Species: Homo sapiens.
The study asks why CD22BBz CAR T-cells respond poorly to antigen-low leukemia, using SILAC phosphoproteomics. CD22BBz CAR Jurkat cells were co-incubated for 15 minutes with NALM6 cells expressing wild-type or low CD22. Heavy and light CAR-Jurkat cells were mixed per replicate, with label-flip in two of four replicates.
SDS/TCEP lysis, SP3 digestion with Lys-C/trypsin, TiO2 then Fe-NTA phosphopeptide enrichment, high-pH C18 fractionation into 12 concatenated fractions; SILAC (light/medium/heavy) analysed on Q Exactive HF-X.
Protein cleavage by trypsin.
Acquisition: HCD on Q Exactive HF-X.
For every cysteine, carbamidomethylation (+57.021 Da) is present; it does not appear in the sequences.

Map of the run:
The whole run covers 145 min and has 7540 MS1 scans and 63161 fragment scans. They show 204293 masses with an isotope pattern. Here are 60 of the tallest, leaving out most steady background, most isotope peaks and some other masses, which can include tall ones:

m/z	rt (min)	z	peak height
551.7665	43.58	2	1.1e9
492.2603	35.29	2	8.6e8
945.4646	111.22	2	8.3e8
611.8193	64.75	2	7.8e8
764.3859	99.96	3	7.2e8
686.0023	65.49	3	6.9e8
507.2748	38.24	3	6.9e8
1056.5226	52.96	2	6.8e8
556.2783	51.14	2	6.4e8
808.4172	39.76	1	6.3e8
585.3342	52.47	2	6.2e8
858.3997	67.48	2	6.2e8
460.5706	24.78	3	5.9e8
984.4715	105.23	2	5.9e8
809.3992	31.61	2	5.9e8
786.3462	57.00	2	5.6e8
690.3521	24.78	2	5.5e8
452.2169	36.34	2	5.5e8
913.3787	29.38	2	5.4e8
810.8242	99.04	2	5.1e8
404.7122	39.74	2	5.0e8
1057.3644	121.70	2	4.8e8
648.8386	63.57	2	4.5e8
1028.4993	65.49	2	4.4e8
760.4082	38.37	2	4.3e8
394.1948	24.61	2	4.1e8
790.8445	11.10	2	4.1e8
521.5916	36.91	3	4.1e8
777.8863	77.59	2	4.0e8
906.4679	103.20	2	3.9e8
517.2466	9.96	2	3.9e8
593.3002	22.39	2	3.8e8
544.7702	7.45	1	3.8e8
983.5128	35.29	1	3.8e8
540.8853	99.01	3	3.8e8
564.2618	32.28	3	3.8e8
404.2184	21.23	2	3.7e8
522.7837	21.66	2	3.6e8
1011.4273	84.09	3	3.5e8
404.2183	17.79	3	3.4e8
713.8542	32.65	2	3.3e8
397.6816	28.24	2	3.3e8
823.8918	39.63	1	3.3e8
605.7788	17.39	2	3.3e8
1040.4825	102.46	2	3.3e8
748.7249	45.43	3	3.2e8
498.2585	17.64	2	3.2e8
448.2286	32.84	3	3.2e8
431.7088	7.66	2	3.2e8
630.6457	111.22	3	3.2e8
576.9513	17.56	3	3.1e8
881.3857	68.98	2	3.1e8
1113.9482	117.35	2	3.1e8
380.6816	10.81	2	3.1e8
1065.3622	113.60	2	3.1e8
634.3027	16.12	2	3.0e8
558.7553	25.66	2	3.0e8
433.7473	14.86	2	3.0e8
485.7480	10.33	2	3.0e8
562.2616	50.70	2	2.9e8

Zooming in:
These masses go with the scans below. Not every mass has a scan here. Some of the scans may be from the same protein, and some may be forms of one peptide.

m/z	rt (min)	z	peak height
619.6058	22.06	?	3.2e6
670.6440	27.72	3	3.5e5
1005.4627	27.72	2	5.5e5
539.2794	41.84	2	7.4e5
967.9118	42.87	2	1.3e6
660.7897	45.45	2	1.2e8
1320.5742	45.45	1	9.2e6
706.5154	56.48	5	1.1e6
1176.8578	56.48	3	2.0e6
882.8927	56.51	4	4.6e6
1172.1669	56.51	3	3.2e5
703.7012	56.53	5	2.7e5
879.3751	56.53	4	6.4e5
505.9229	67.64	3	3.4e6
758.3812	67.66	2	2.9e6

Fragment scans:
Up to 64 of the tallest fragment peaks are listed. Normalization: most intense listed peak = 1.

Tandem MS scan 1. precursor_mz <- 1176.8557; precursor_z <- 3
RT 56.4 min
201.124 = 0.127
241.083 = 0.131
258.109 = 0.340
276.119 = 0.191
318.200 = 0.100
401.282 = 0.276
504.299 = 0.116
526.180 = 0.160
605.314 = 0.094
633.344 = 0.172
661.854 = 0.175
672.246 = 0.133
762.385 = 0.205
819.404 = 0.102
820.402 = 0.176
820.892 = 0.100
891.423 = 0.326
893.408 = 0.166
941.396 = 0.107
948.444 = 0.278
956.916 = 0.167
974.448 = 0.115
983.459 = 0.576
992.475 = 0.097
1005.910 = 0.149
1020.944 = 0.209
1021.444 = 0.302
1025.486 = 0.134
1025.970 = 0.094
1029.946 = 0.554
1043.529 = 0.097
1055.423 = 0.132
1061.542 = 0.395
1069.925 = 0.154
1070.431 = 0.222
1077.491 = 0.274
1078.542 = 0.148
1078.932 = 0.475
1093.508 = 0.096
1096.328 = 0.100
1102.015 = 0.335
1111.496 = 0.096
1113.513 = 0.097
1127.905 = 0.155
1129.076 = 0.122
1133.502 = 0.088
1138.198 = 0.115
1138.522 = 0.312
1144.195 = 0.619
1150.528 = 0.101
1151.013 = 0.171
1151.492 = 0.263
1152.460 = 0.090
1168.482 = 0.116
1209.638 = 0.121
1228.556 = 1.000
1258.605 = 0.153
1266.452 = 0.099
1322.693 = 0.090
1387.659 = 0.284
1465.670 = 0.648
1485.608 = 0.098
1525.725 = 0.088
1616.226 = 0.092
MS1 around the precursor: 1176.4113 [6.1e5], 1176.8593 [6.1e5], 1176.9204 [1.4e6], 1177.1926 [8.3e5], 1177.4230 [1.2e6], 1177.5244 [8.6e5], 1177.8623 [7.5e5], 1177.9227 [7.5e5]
Best match: SISADSFDQR(+6.02)DPGT(+79.97)PNDDSDIK(+4.03)ECNSADHIK(+4.03), probability 90%
Ions assigned: 1228.56 b11, 1465.67 b14-H3PO4, 1144.20 precursor-H3PO4 3+, 983.46 y17 2+, 1102.02 y20-H3PO4 2+, 948.44 y8, 401.28 y3, 1077.49 y9, 820.40 y14 2+, 661.85 y11 2+, 1151.01 y20 2+, 201.12 b2, 974.45 y17-H2O 2+, 1113.51 b10, 1111.50 b21-H3PO4 2+, 605.31 y10 2+, 1322.69 y11

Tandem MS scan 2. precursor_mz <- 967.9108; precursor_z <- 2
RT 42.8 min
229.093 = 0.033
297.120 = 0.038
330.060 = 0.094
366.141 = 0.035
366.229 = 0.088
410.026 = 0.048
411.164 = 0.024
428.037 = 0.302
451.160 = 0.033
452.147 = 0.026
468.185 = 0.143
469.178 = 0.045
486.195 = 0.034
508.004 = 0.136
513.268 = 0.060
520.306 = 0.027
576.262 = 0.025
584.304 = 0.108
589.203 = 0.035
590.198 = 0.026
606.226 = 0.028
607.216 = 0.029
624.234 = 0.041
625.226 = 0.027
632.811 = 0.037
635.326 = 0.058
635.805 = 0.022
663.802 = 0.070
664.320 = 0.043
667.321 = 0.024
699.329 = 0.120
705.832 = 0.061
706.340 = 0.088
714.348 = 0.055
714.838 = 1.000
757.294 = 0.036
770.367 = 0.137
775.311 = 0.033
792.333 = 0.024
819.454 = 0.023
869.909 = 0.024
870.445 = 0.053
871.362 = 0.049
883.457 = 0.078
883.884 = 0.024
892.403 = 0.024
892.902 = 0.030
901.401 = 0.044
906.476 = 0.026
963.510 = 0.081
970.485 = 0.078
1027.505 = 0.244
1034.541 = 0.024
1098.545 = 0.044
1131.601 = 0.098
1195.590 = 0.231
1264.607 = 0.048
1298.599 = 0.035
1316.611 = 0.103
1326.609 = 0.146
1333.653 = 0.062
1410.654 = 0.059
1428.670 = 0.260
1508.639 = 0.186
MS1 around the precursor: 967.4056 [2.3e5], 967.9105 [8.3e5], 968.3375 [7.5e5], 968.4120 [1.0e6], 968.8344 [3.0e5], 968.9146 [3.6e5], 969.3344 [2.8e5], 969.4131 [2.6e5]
Best match: EANNGSS(+79.97)PAGSLADAM(+15.99)SQK(+4.03), probability 98%
Ions assigned: 1027.51 y10, 1195.59 y12, 468.19 b5-H2O, 770.37 y7, 699.33 y6, 584.30 y5, 1131.60 y12-CH4SO, 366.23 y3, 963.51 y10-CH4SO, 883.46 y8, 970.49 y9, 513.27 y4, 635.33 y6-CH4SO, 1264.61 y13-H3PO4, 1098.55 y11, 297.12 b3-H2O, 632.81 y13-H3PO4 2+, 1298.60 y13-CH4SO, 486.20 b5, 520.31 y5-CH4SO, 411.16 b4-H2O, 1034.54 y11-CH4SO, 819.45 y8-CH4SO

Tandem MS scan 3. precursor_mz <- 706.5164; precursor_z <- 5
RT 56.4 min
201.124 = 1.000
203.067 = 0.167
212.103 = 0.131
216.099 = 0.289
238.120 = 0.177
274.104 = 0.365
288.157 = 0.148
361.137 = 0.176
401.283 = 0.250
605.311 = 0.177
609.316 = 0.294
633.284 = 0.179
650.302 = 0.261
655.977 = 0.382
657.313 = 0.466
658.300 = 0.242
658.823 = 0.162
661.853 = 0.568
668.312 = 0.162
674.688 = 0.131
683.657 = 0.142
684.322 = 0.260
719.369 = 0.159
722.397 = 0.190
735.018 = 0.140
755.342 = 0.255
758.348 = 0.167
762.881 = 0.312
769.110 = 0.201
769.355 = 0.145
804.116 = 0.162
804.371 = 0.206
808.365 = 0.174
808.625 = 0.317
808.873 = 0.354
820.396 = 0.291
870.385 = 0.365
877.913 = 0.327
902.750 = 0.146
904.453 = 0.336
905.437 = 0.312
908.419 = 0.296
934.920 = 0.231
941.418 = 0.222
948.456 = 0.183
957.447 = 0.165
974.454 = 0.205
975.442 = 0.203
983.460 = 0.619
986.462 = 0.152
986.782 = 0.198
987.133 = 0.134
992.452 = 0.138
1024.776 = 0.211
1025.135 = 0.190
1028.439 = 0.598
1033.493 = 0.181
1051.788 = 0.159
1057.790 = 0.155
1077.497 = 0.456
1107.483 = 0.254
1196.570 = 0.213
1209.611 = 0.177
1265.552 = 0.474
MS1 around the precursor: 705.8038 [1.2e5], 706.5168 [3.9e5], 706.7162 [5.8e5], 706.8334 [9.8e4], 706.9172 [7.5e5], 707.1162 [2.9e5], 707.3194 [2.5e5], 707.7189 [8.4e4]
Best match: SISADS(+79.97)FDQR(+6.02)DPGTPNDDSDIK(+4.03)ECNSADHIK(+4.03), probability 45%; alternatively SISADSFDQR(+6.02)DPGT(+79.97)PNDDSDIK(+4.03)ECNSADHIK(+4.03), probability 35%; alternatively SIS(+79.97)ADSFDQR(+6.02)DPGTPNDDSDIK(+4.03)ECNSADHIK(+4.03), probability 5%
The doubt is over which residue is modified.
Ions assigned (first sequence): 201.12 b2, 983.46 y17 2+, 661.85 y11 2+, 1077.50 y9, 655.98 y17 3+, 274.10 internal SAD, 877.91 y15 2+, 762.88 y13 2+, 820.40 y14 2+, 401.28 y3, 974.45 y17-H2O 2+, 948.46 y8, 1209.61 y10, 605.31 y10 2+, 719.37 y12 2+, 288.16 b3

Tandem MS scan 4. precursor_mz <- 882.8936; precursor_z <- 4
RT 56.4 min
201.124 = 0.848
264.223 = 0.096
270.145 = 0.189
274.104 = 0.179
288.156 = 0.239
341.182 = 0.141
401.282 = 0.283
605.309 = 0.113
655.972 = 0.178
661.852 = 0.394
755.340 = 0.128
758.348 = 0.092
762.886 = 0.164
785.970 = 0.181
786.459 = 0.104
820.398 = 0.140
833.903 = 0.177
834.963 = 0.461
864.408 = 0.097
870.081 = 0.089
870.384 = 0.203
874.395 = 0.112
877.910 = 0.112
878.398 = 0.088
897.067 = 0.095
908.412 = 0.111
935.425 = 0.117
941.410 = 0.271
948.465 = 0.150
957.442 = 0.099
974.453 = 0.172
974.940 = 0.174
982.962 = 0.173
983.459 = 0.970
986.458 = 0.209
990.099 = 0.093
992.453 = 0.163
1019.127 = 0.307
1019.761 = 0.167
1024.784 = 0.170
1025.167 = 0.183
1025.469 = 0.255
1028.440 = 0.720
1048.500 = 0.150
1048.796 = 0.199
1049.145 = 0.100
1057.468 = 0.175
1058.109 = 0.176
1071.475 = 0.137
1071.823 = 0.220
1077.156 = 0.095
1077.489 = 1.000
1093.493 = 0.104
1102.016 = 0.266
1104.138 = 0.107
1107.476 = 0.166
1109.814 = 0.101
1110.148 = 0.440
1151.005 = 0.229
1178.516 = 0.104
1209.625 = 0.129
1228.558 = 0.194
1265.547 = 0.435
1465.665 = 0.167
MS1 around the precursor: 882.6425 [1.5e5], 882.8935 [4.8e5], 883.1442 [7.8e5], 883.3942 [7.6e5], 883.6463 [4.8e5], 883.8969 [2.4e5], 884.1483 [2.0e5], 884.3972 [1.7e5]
The same neutral mass as scan 1, in a different charge state and at about the same time. Shared peaks include scan 1's y3, y8, y9, y10 2+, y11 2+, y14 2+, y17 2+ and y20 2+.
Best match: SISADSFDQR(+6.02)DPGT(+79.97)PNDDSDIK(+4.03)ECNSADHIK(+4.03), probability 98%
Ions assigned: 1077.49 y9, 983.46 y17 2+, 201.12 b2, 1110.15 y29 3+, 661.85 y11 2+, 1019.13 y26 3+, 401.28 y3, 1102.02 y20-H3PO4 2+, 288.16 b3, 1151.01 y20 2+, 1228.56 b11, 270.15 b3-H2O, 274.10 internal SAD, 655.97 y17 3+, 1057.47 y27 3+, 974.94 y17-NH3 2+, 974.45 y17-H2O 2+, 1465.67 b14-H3PO4, 762.89 y13 2+, 948.47 y8, 341.18 b4-H2O, 820.40 y14 2+, 1209.63 y10, 605.31 y10 2+, 877.91 y15 2+, 264.22 y2, 990.10 y25 3+, 878.40 precursor-H2O 4+

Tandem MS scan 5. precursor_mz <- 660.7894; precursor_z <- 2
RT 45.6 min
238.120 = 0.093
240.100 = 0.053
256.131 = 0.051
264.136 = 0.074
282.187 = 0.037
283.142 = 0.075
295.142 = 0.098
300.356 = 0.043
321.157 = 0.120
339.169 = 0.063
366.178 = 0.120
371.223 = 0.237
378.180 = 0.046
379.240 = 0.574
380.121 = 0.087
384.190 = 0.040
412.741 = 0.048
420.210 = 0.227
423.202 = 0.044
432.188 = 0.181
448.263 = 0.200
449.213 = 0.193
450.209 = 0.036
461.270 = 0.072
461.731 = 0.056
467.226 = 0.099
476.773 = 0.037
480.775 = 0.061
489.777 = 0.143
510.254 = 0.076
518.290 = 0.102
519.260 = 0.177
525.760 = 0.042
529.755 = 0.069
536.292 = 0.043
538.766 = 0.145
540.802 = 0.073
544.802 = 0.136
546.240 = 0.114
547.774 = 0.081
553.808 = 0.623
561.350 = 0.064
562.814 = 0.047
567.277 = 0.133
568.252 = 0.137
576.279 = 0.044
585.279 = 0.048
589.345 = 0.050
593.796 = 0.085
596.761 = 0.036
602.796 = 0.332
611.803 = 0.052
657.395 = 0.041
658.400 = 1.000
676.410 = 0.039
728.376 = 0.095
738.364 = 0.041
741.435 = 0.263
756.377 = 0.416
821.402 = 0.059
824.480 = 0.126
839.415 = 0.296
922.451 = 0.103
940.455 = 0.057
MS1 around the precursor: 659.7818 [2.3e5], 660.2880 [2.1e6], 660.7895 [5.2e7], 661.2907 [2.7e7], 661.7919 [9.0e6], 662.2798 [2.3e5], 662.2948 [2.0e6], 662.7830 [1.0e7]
Best match: AGGPTT(+79.97)PLS(+79.97)PTR(+6.02), probability 99%
Ions assigned: 658.40 y6-H3PO4, 379.24 y3, 756.38 y6, 839.42 y7-H3PO4, 420.21 y7-H3PO4 2+, 448.26 y4-H3PO4, 519.26 y9-H3PO4 2+, 568.25 y9 2+, 366.18 b5-H2O, 546.24 y4, 467.23 b6-H3PO4, 238.12 internal GPT-H2O, 380.12 internal PTT(+79.97), 547.77 y10-H3PO4 2+, 283.14 b4, 561.35 y5-H3PO4, 940.46 y8-H3PO4, 611.80 precursor-H3PO4 2+, 256.13 internal GPT, 576.28 y11-H3PO4 2+, 738.36 y6-H2O, 384.19 b5, 282.19 y2, 596.76 y10 2+

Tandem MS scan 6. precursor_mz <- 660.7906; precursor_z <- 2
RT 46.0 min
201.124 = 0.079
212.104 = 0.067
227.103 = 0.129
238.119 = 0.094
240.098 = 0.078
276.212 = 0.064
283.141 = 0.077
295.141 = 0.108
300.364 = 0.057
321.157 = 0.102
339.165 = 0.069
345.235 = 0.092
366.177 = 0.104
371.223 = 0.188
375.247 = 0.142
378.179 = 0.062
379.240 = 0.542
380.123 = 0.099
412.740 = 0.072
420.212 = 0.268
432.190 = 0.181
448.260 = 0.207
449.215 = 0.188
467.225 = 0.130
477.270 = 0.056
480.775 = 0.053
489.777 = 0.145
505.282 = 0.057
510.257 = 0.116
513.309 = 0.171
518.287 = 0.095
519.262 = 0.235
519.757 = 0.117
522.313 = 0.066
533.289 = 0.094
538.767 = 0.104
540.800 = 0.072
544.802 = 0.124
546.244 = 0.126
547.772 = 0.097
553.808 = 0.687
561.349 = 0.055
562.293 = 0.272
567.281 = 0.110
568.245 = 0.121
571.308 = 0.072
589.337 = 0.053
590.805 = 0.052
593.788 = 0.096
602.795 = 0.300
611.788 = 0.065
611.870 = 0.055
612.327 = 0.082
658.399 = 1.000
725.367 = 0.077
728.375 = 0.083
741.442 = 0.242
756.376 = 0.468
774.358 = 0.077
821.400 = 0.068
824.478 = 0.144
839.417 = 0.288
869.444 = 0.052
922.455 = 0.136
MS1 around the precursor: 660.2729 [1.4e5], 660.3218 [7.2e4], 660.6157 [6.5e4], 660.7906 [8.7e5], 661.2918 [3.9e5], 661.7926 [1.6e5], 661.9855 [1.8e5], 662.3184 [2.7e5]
The same precursor as scan 5 and at about the same time. Recurring here: that scan's b4, y3, y4, y6 and y9 2+.
Best match: AGGPTT(+79.97)PLS(+79.97)PTR(+6.02), probability 95%
Ions assigned: 658.40 y6-H3PO4, 379.24 y3, 756.38 y6, 839.42 y7-H3PO4, 420.21 y7-H3PO4 2+, 519.26 y9-H3PO4 2+, 448.26 y4-H3PO4, 467.23 b6-H3PO4, 546.24 y4, 568.25 y9 2+, 366.18 b5-H2O, 380.12 internal PTT(+79.97), 547.77 y10-H3PO4 2+, 283.14 b4, 212.10 internal GGP, 561.35 y5-H3PO4

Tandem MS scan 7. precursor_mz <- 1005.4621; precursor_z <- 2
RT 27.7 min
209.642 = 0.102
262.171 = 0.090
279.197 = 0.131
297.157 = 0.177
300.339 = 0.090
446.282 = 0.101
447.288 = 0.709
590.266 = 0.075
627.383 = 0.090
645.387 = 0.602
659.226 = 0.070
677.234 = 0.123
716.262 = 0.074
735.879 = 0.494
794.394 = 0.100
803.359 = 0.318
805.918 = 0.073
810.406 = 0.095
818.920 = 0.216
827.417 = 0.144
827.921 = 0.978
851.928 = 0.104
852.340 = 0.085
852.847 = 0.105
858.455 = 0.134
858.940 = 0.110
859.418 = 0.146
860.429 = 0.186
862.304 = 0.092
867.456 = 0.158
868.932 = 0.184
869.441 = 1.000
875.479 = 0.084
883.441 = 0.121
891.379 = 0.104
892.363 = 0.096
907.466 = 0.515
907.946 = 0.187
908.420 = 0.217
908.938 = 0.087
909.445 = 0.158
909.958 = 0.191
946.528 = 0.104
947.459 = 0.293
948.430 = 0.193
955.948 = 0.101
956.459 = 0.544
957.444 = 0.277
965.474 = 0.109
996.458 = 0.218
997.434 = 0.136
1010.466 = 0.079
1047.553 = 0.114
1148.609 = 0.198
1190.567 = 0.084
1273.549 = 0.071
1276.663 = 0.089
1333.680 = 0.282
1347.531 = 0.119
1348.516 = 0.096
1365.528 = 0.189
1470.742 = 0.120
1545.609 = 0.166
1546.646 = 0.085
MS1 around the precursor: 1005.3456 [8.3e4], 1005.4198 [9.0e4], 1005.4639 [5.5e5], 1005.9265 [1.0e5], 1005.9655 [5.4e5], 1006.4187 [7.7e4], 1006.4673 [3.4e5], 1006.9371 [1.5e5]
Best match: SST(+79.97)PSHGQTTATEPTPAQK(+4.03), probability 85%; alternatively S(+79.97)STPSHGQTTATEPTPAQK(+4.03), probability 5%
The doubt is over which residue is modified.
Ions assigned (first sequence): 869.44 y17-H3PO4 2+, 827.92 y16 2+, 447.29 y4, 645.39 y6, 956.46 precursor-H3PO4 2+, 735.88 y14 2+, 1333.68 y13, 996.46 precursor-H2O 2+, 818.92 y16-H2O 2+, 1148.61 y11, 1365.53 b13, 297.16 internal PAQ, 1545.61 b15-H2O, 858.46 y8-NH3, 279.20 y2, 677.23 b6, 1470.74 y14, 1347.53 b13-H2O, 1047.55 y10, 946.53 y9, 1348.52 b13-NH3, 862.30 b8, 262.17 y2-NH3, 627.38 y6-H2O, 1276.66 y12, 875.48 y8, 659.23 b6-H2O

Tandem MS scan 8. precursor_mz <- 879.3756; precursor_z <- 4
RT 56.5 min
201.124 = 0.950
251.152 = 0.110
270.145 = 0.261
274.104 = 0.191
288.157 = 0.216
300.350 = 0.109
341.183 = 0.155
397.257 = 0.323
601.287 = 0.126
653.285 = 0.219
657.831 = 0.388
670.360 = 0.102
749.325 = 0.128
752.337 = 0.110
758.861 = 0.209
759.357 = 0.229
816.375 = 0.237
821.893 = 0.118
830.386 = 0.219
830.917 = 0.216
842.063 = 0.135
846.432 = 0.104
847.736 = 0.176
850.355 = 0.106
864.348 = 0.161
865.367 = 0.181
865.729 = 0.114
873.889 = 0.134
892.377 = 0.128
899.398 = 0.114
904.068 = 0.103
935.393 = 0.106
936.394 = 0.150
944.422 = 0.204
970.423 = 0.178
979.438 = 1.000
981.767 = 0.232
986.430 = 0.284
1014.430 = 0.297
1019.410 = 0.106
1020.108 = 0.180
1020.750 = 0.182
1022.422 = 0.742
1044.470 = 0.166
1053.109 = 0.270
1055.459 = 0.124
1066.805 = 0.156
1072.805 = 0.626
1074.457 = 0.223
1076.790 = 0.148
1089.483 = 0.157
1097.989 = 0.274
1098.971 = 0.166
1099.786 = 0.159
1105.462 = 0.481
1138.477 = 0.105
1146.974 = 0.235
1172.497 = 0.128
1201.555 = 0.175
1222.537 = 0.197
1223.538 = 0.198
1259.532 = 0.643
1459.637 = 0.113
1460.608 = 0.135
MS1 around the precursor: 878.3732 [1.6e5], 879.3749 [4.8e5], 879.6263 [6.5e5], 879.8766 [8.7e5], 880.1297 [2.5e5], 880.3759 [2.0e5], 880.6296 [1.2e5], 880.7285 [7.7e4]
Relative to scan 4, this peptide measures about 14.07 Da lighter. Shared peaks include that scan's b2 and b3. Shifted by that mass, divided by the ion's charge: scan 4's y26 3+ to 1014.43, y29 3+ to 1105.46.
Best match: SISADSFDQRDPGT(+79.97)PNDDSDIKECNSADHIK, probability 95%
Ions assigned: 979.44 y17 2+, 201.12 b2, 1105.46 y29 3+, 657.83 y11 2+, 397.26 y3, 1014.43 y26 3+, 1097.99 y20-H3PO4 2+, 270.15 b3-H2O, 816.38 y14 2+, 1146.97 y20 2+, 759.36 y13 2+ 13C, 653.29 y17 3+, 288.16 b3, 758.86 y13 2+, 944.42 y8, 1223.54 b11 13C, 1222.54 b11, 274.10 internal SAD, 865.37 y15-NH3 2+, 970.42 y17-H2O 2+, 1201.56 y10, 341.18 b4-H2O, 936.39 y24 3+, 873.89 y15 2+, 601.29 y10 2+, 1055.46 y9-H2O, 1459.64 b14-H3PO4, 251.15 internal HI, 1138.48 y20-NH3 2+, 670.36 y6

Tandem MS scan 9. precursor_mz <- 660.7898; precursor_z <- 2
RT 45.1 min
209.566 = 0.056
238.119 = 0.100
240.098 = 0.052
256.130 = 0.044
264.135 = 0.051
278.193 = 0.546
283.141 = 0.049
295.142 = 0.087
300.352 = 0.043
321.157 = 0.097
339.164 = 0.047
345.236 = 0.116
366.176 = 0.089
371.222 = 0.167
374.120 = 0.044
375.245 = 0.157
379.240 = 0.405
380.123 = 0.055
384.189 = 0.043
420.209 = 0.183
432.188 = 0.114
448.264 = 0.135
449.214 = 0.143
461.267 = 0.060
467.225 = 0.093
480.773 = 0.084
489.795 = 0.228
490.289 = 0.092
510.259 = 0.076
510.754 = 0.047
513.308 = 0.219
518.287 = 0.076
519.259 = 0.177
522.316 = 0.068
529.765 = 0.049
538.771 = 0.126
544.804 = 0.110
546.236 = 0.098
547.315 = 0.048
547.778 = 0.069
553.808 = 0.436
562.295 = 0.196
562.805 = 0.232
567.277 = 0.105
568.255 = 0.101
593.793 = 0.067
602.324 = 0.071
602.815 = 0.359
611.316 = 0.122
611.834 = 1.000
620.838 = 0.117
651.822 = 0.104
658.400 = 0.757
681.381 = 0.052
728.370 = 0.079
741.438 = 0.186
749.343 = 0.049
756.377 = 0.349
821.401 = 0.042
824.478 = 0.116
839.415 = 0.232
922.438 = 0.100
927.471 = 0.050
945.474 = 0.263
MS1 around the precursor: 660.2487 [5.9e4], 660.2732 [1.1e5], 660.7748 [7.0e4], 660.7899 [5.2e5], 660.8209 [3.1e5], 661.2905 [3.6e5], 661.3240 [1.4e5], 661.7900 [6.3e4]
The same precursor as scan 5 and at about the same time. Recurring here: that scan's b4, b5, y3, y4, y6 and y9 2+.
Best match: AGGPTT(+79.97)PLS(+79.97)PTR(+6.02), probability 99%
Ions assigned: 658.40 y6-H3PO4, 379.24 y3, 756.38 y6, 839.42 y7-H3PO4, 420.21 y7-H3PO4 2+, 519.26 y9-H3PO4 2+, 448.26 y4-H3PO4, 568.26 y9 2+, 238.12 internal GPT-H2O, 546.24 y4, 467.23 b6-H3PO4, 366.18 b5-H2O, 547.78 y10-H3PO4 2+, 380.12 internal PTT(+79.97), 283.14 b4, 256.13 internal GPT, 384.19 b5

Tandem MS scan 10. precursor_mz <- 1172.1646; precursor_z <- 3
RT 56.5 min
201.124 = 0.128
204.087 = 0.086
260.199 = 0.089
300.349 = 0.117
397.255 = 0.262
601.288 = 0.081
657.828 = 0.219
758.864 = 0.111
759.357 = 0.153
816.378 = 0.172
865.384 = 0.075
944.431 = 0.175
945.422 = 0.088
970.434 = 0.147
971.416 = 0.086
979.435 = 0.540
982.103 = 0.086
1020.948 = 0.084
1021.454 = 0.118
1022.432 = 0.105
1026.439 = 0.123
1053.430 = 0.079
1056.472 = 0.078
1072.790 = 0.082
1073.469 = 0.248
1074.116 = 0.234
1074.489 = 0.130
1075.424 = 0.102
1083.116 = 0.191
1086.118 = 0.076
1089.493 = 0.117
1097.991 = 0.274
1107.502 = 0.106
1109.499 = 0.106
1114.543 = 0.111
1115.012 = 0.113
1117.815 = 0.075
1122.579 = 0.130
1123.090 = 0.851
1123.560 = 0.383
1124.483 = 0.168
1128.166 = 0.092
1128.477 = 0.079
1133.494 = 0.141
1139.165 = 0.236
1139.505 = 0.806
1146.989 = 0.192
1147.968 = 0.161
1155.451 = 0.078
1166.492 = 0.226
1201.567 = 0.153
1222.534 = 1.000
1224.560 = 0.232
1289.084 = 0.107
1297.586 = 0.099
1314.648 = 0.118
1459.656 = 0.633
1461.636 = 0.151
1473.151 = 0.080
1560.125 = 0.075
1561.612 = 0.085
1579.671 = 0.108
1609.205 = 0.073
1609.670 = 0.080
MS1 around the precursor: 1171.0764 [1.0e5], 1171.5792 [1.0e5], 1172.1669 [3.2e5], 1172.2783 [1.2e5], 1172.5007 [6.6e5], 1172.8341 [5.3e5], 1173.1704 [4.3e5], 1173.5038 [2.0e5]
Same neutral mass as scan 8, in a different charge state and at about the same time. Recurring here: scan 8's y8, y10, y10 2+, y11 2+, y13 2+, y14 2+, y17 2+ and y20 2+.
Best match: SISADSFDQRDPGT(+79.97)PNDDSDIKECNSADHIK, probability 90%
Ions assigned: 1222.53 b11, 1139.51 precursor-H3PO4 3+, 1459.66 b14-H3PO4, 979.44 y17 2+, 1097.99 y20-H3PO4 2+, 397.26 y3, 1073.47 y9, 1166.49 precursor-NH3 3+, 657.83 y11 2+, 1146.99 y20 2+, 944.43 y8, 816.38 y14 2+, 1201.57 y10, 970.43 y17-H2O 2+, 201.12 b2, 1314.65 y11, 1021.45 y18-H3PO4 2+ 13C, 1089.49 b10-H2O, 758.86 y13 2+, 1107.50 b10, 1297.59 y23-H3PO4 2+, 260.20 y2, 1020.95 y18-H3PO4 2+, 601.29 y10 2+, 865.38 y15-NH3 2+

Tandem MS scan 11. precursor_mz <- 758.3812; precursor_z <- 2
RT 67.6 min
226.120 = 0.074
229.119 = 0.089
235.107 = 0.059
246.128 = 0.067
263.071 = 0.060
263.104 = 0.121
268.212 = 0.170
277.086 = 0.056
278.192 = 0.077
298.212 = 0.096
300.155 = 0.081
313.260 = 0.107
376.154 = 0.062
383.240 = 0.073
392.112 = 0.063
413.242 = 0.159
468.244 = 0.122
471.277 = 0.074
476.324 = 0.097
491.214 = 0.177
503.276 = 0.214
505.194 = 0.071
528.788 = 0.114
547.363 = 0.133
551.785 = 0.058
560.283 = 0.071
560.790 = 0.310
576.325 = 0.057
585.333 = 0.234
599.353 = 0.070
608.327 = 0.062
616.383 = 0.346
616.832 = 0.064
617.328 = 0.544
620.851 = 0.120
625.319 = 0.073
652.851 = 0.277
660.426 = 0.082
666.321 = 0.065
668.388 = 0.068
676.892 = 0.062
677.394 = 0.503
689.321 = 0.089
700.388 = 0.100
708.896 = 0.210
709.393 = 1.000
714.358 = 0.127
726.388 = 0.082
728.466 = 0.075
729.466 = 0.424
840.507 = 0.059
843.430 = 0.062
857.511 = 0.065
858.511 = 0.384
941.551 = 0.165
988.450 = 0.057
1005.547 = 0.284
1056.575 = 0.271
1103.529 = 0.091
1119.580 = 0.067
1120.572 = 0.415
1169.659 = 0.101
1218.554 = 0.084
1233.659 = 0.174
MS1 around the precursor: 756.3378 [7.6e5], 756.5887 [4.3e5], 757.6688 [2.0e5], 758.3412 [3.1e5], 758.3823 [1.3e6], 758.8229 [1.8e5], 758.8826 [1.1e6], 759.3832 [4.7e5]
Best match: LALDM(+15.99)EIS(+79.97)AYR(+6.02)K(+4.03), probability 99%
Ions assigned: 709.39 precursor-H3PO4 2+, 617.33 y10-H3PO4 2+, 729.47 y6-H3PO4, 1120.57 y9-H3PO4, 858.51 y7-H3PO4, 616.38 y5-H3PO4, 560.79 y9-H3PO4 2+, 1005.55 y8-H3PO4, 652.85 y11-H3PO4 2+, 503.28 y8-H3PO4 2+, 1233.66 y10-H3PO4, 413.24 b4, 547.36 y4, 714.36 y5, 313.26 y2, 476.32 y3, 298.21 b3, 1103.53 y8, 229.12 internal LD, 689.32 b6, 1218.55 y9, 726.39 precursor-CH4SO 2+, 300.16 internal ALD, 625.32 b6-CH4SO, 560.28 b5, 666.32 y10 2+, 392.11 internal DM(+15.99)E, 376.15 internal LDM(+15.99), 263.07 internal DM(+15.99), 235.11 internal AY, 277.09 internal M(+15.99)E

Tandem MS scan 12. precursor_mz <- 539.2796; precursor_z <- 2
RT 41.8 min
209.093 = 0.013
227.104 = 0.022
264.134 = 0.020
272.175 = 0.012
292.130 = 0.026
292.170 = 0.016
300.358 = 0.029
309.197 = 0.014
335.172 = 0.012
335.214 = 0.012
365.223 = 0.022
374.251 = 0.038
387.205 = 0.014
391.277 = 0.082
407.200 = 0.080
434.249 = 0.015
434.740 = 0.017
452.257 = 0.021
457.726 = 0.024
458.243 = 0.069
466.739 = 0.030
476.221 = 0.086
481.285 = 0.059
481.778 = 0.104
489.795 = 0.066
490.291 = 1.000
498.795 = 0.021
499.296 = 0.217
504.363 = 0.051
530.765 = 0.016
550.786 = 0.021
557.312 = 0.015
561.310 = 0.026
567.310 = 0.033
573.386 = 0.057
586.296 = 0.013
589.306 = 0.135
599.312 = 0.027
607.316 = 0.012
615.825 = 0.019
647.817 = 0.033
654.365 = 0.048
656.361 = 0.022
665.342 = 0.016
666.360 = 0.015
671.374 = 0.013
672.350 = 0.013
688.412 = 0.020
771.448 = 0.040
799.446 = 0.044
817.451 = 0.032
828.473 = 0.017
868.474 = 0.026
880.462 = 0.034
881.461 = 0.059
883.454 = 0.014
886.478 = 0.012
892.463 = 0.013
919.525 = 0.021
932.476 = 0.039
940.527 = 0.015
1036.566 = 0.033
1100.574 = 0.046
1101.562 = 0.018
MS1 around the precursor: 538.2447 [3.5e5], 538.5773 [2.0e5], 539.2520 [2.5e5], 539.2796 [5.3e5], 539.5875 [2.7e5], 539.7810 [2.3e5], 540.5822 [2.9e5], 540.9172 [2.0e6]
Best match: R(+6.02)EDS(+79.97)IPLR(+6.02), probability 99%
Ions assigned: 490.29 precursor-H3PO4 2+, 589.31 b5-H3PO4, 476.22 b4-H3PO4, 391.28 y3, 407.20 b3, 573.39 y5-H3PO4, 504.36 y4, 799.45 b7-H3PO4, 374.25 y3-NH3, 817.45 y7-H3PO4, 688.41 y6-H3PO4, 292.17 b2, 530.77 precursor-NH3 2+

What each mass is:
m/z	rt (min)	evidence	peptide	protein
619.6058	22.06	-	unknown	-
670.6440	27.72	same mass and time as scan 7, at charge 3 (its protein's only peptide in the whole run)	SST(+79.97)PSHGQTTATEPTPAQK(+4.03) (site uncertain)	BCL9 (rests on one peptide)
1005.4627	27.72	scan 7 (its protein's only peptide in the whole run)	SST(+79.97)PSHGQTTATEPTPAQK(+4.03) (site uncertain)	BCL9 (rests on one peptide)
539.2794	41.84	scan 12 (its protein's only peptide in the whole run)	R(+6.02)EDS(+79.97)IPLR(+6.02)	SASS6 (rests on one peptide)
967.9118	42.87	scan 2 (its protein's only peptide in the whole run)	EANNGSS(+79.97)PAGSLADAM(+15.99)SQK(+4.03)	STAT5B (rests on one peptide)
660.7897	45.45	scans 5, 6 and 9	AGGPTT(+79.97)PLS(+79.97)PTR(+6.02)	LMNB1
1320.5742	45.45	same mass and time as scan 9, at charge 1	AGGPTT(+79.97)PLS(+79.97)PTR(+6.02)	LMNB1
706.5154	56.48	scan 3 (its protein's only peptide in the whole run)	SISADS(+79.97)FDQR(+6.02)DPGTPNDDSDIK(+4.03)ECNSADHIK(+4.03) (site uncertain)	BCL9 (rests on one peptide)
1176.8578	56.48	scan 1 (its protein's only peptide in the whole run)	SISADSFDQR(+6.02)DPGT(+79.97)PNDDSDIK(+4.03)ECNSADHIK(+4.03)	BCL9 (rests on one peptide)
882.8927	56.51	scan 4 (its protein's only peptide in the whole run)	SISADSFDQR(+6.02)DPGT(+79.97)PNDDSDIK(+4.03)ECNSADHIK(+4.03)	BCL9 (rests on one peptide)
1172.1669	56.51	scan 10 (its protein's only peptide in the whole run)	SISADSFDQRDPGT(+79.97)PNDDSDIKECNSADHIK	BCL9 (rests on one peptide)
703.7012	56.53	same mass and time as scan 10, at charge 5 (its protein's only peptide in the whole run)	SISADSFDQRDPGT(+79.97)PNDDSDIKECNSADHIK	BCL9 (rests on one peptide)
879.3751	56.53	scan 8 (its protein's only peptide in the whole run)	SISADSFDQRDPGT(+79.97)PNDDSDIKECNSADHIK	BCL9 (rests on one peptide)
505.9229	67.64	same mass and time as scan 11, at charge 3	LALDM(+15.99)EIS(+79.97)AYR(+6.02)K(+4.03)	LMNB1
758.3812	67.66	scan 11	LALDM(+15.99)EIS(+79.97)AYR(+6.02)K(+4.03)	LMNB1

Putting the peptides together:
- Scans 1, 3, 4, 7, 8 and 10: 2 peptides of B-cell CLL/lymphoma 9 protein (BCL9, O00512). These scans cover residues 102-132 and 153-171 of its 1426 residues.
- Scans 5, 6, 9 and 11: 2 peptides of Lamin-B1 (LMNB1, P20700). These scans cover residues 15-26 and 368-379 of its 586 residues.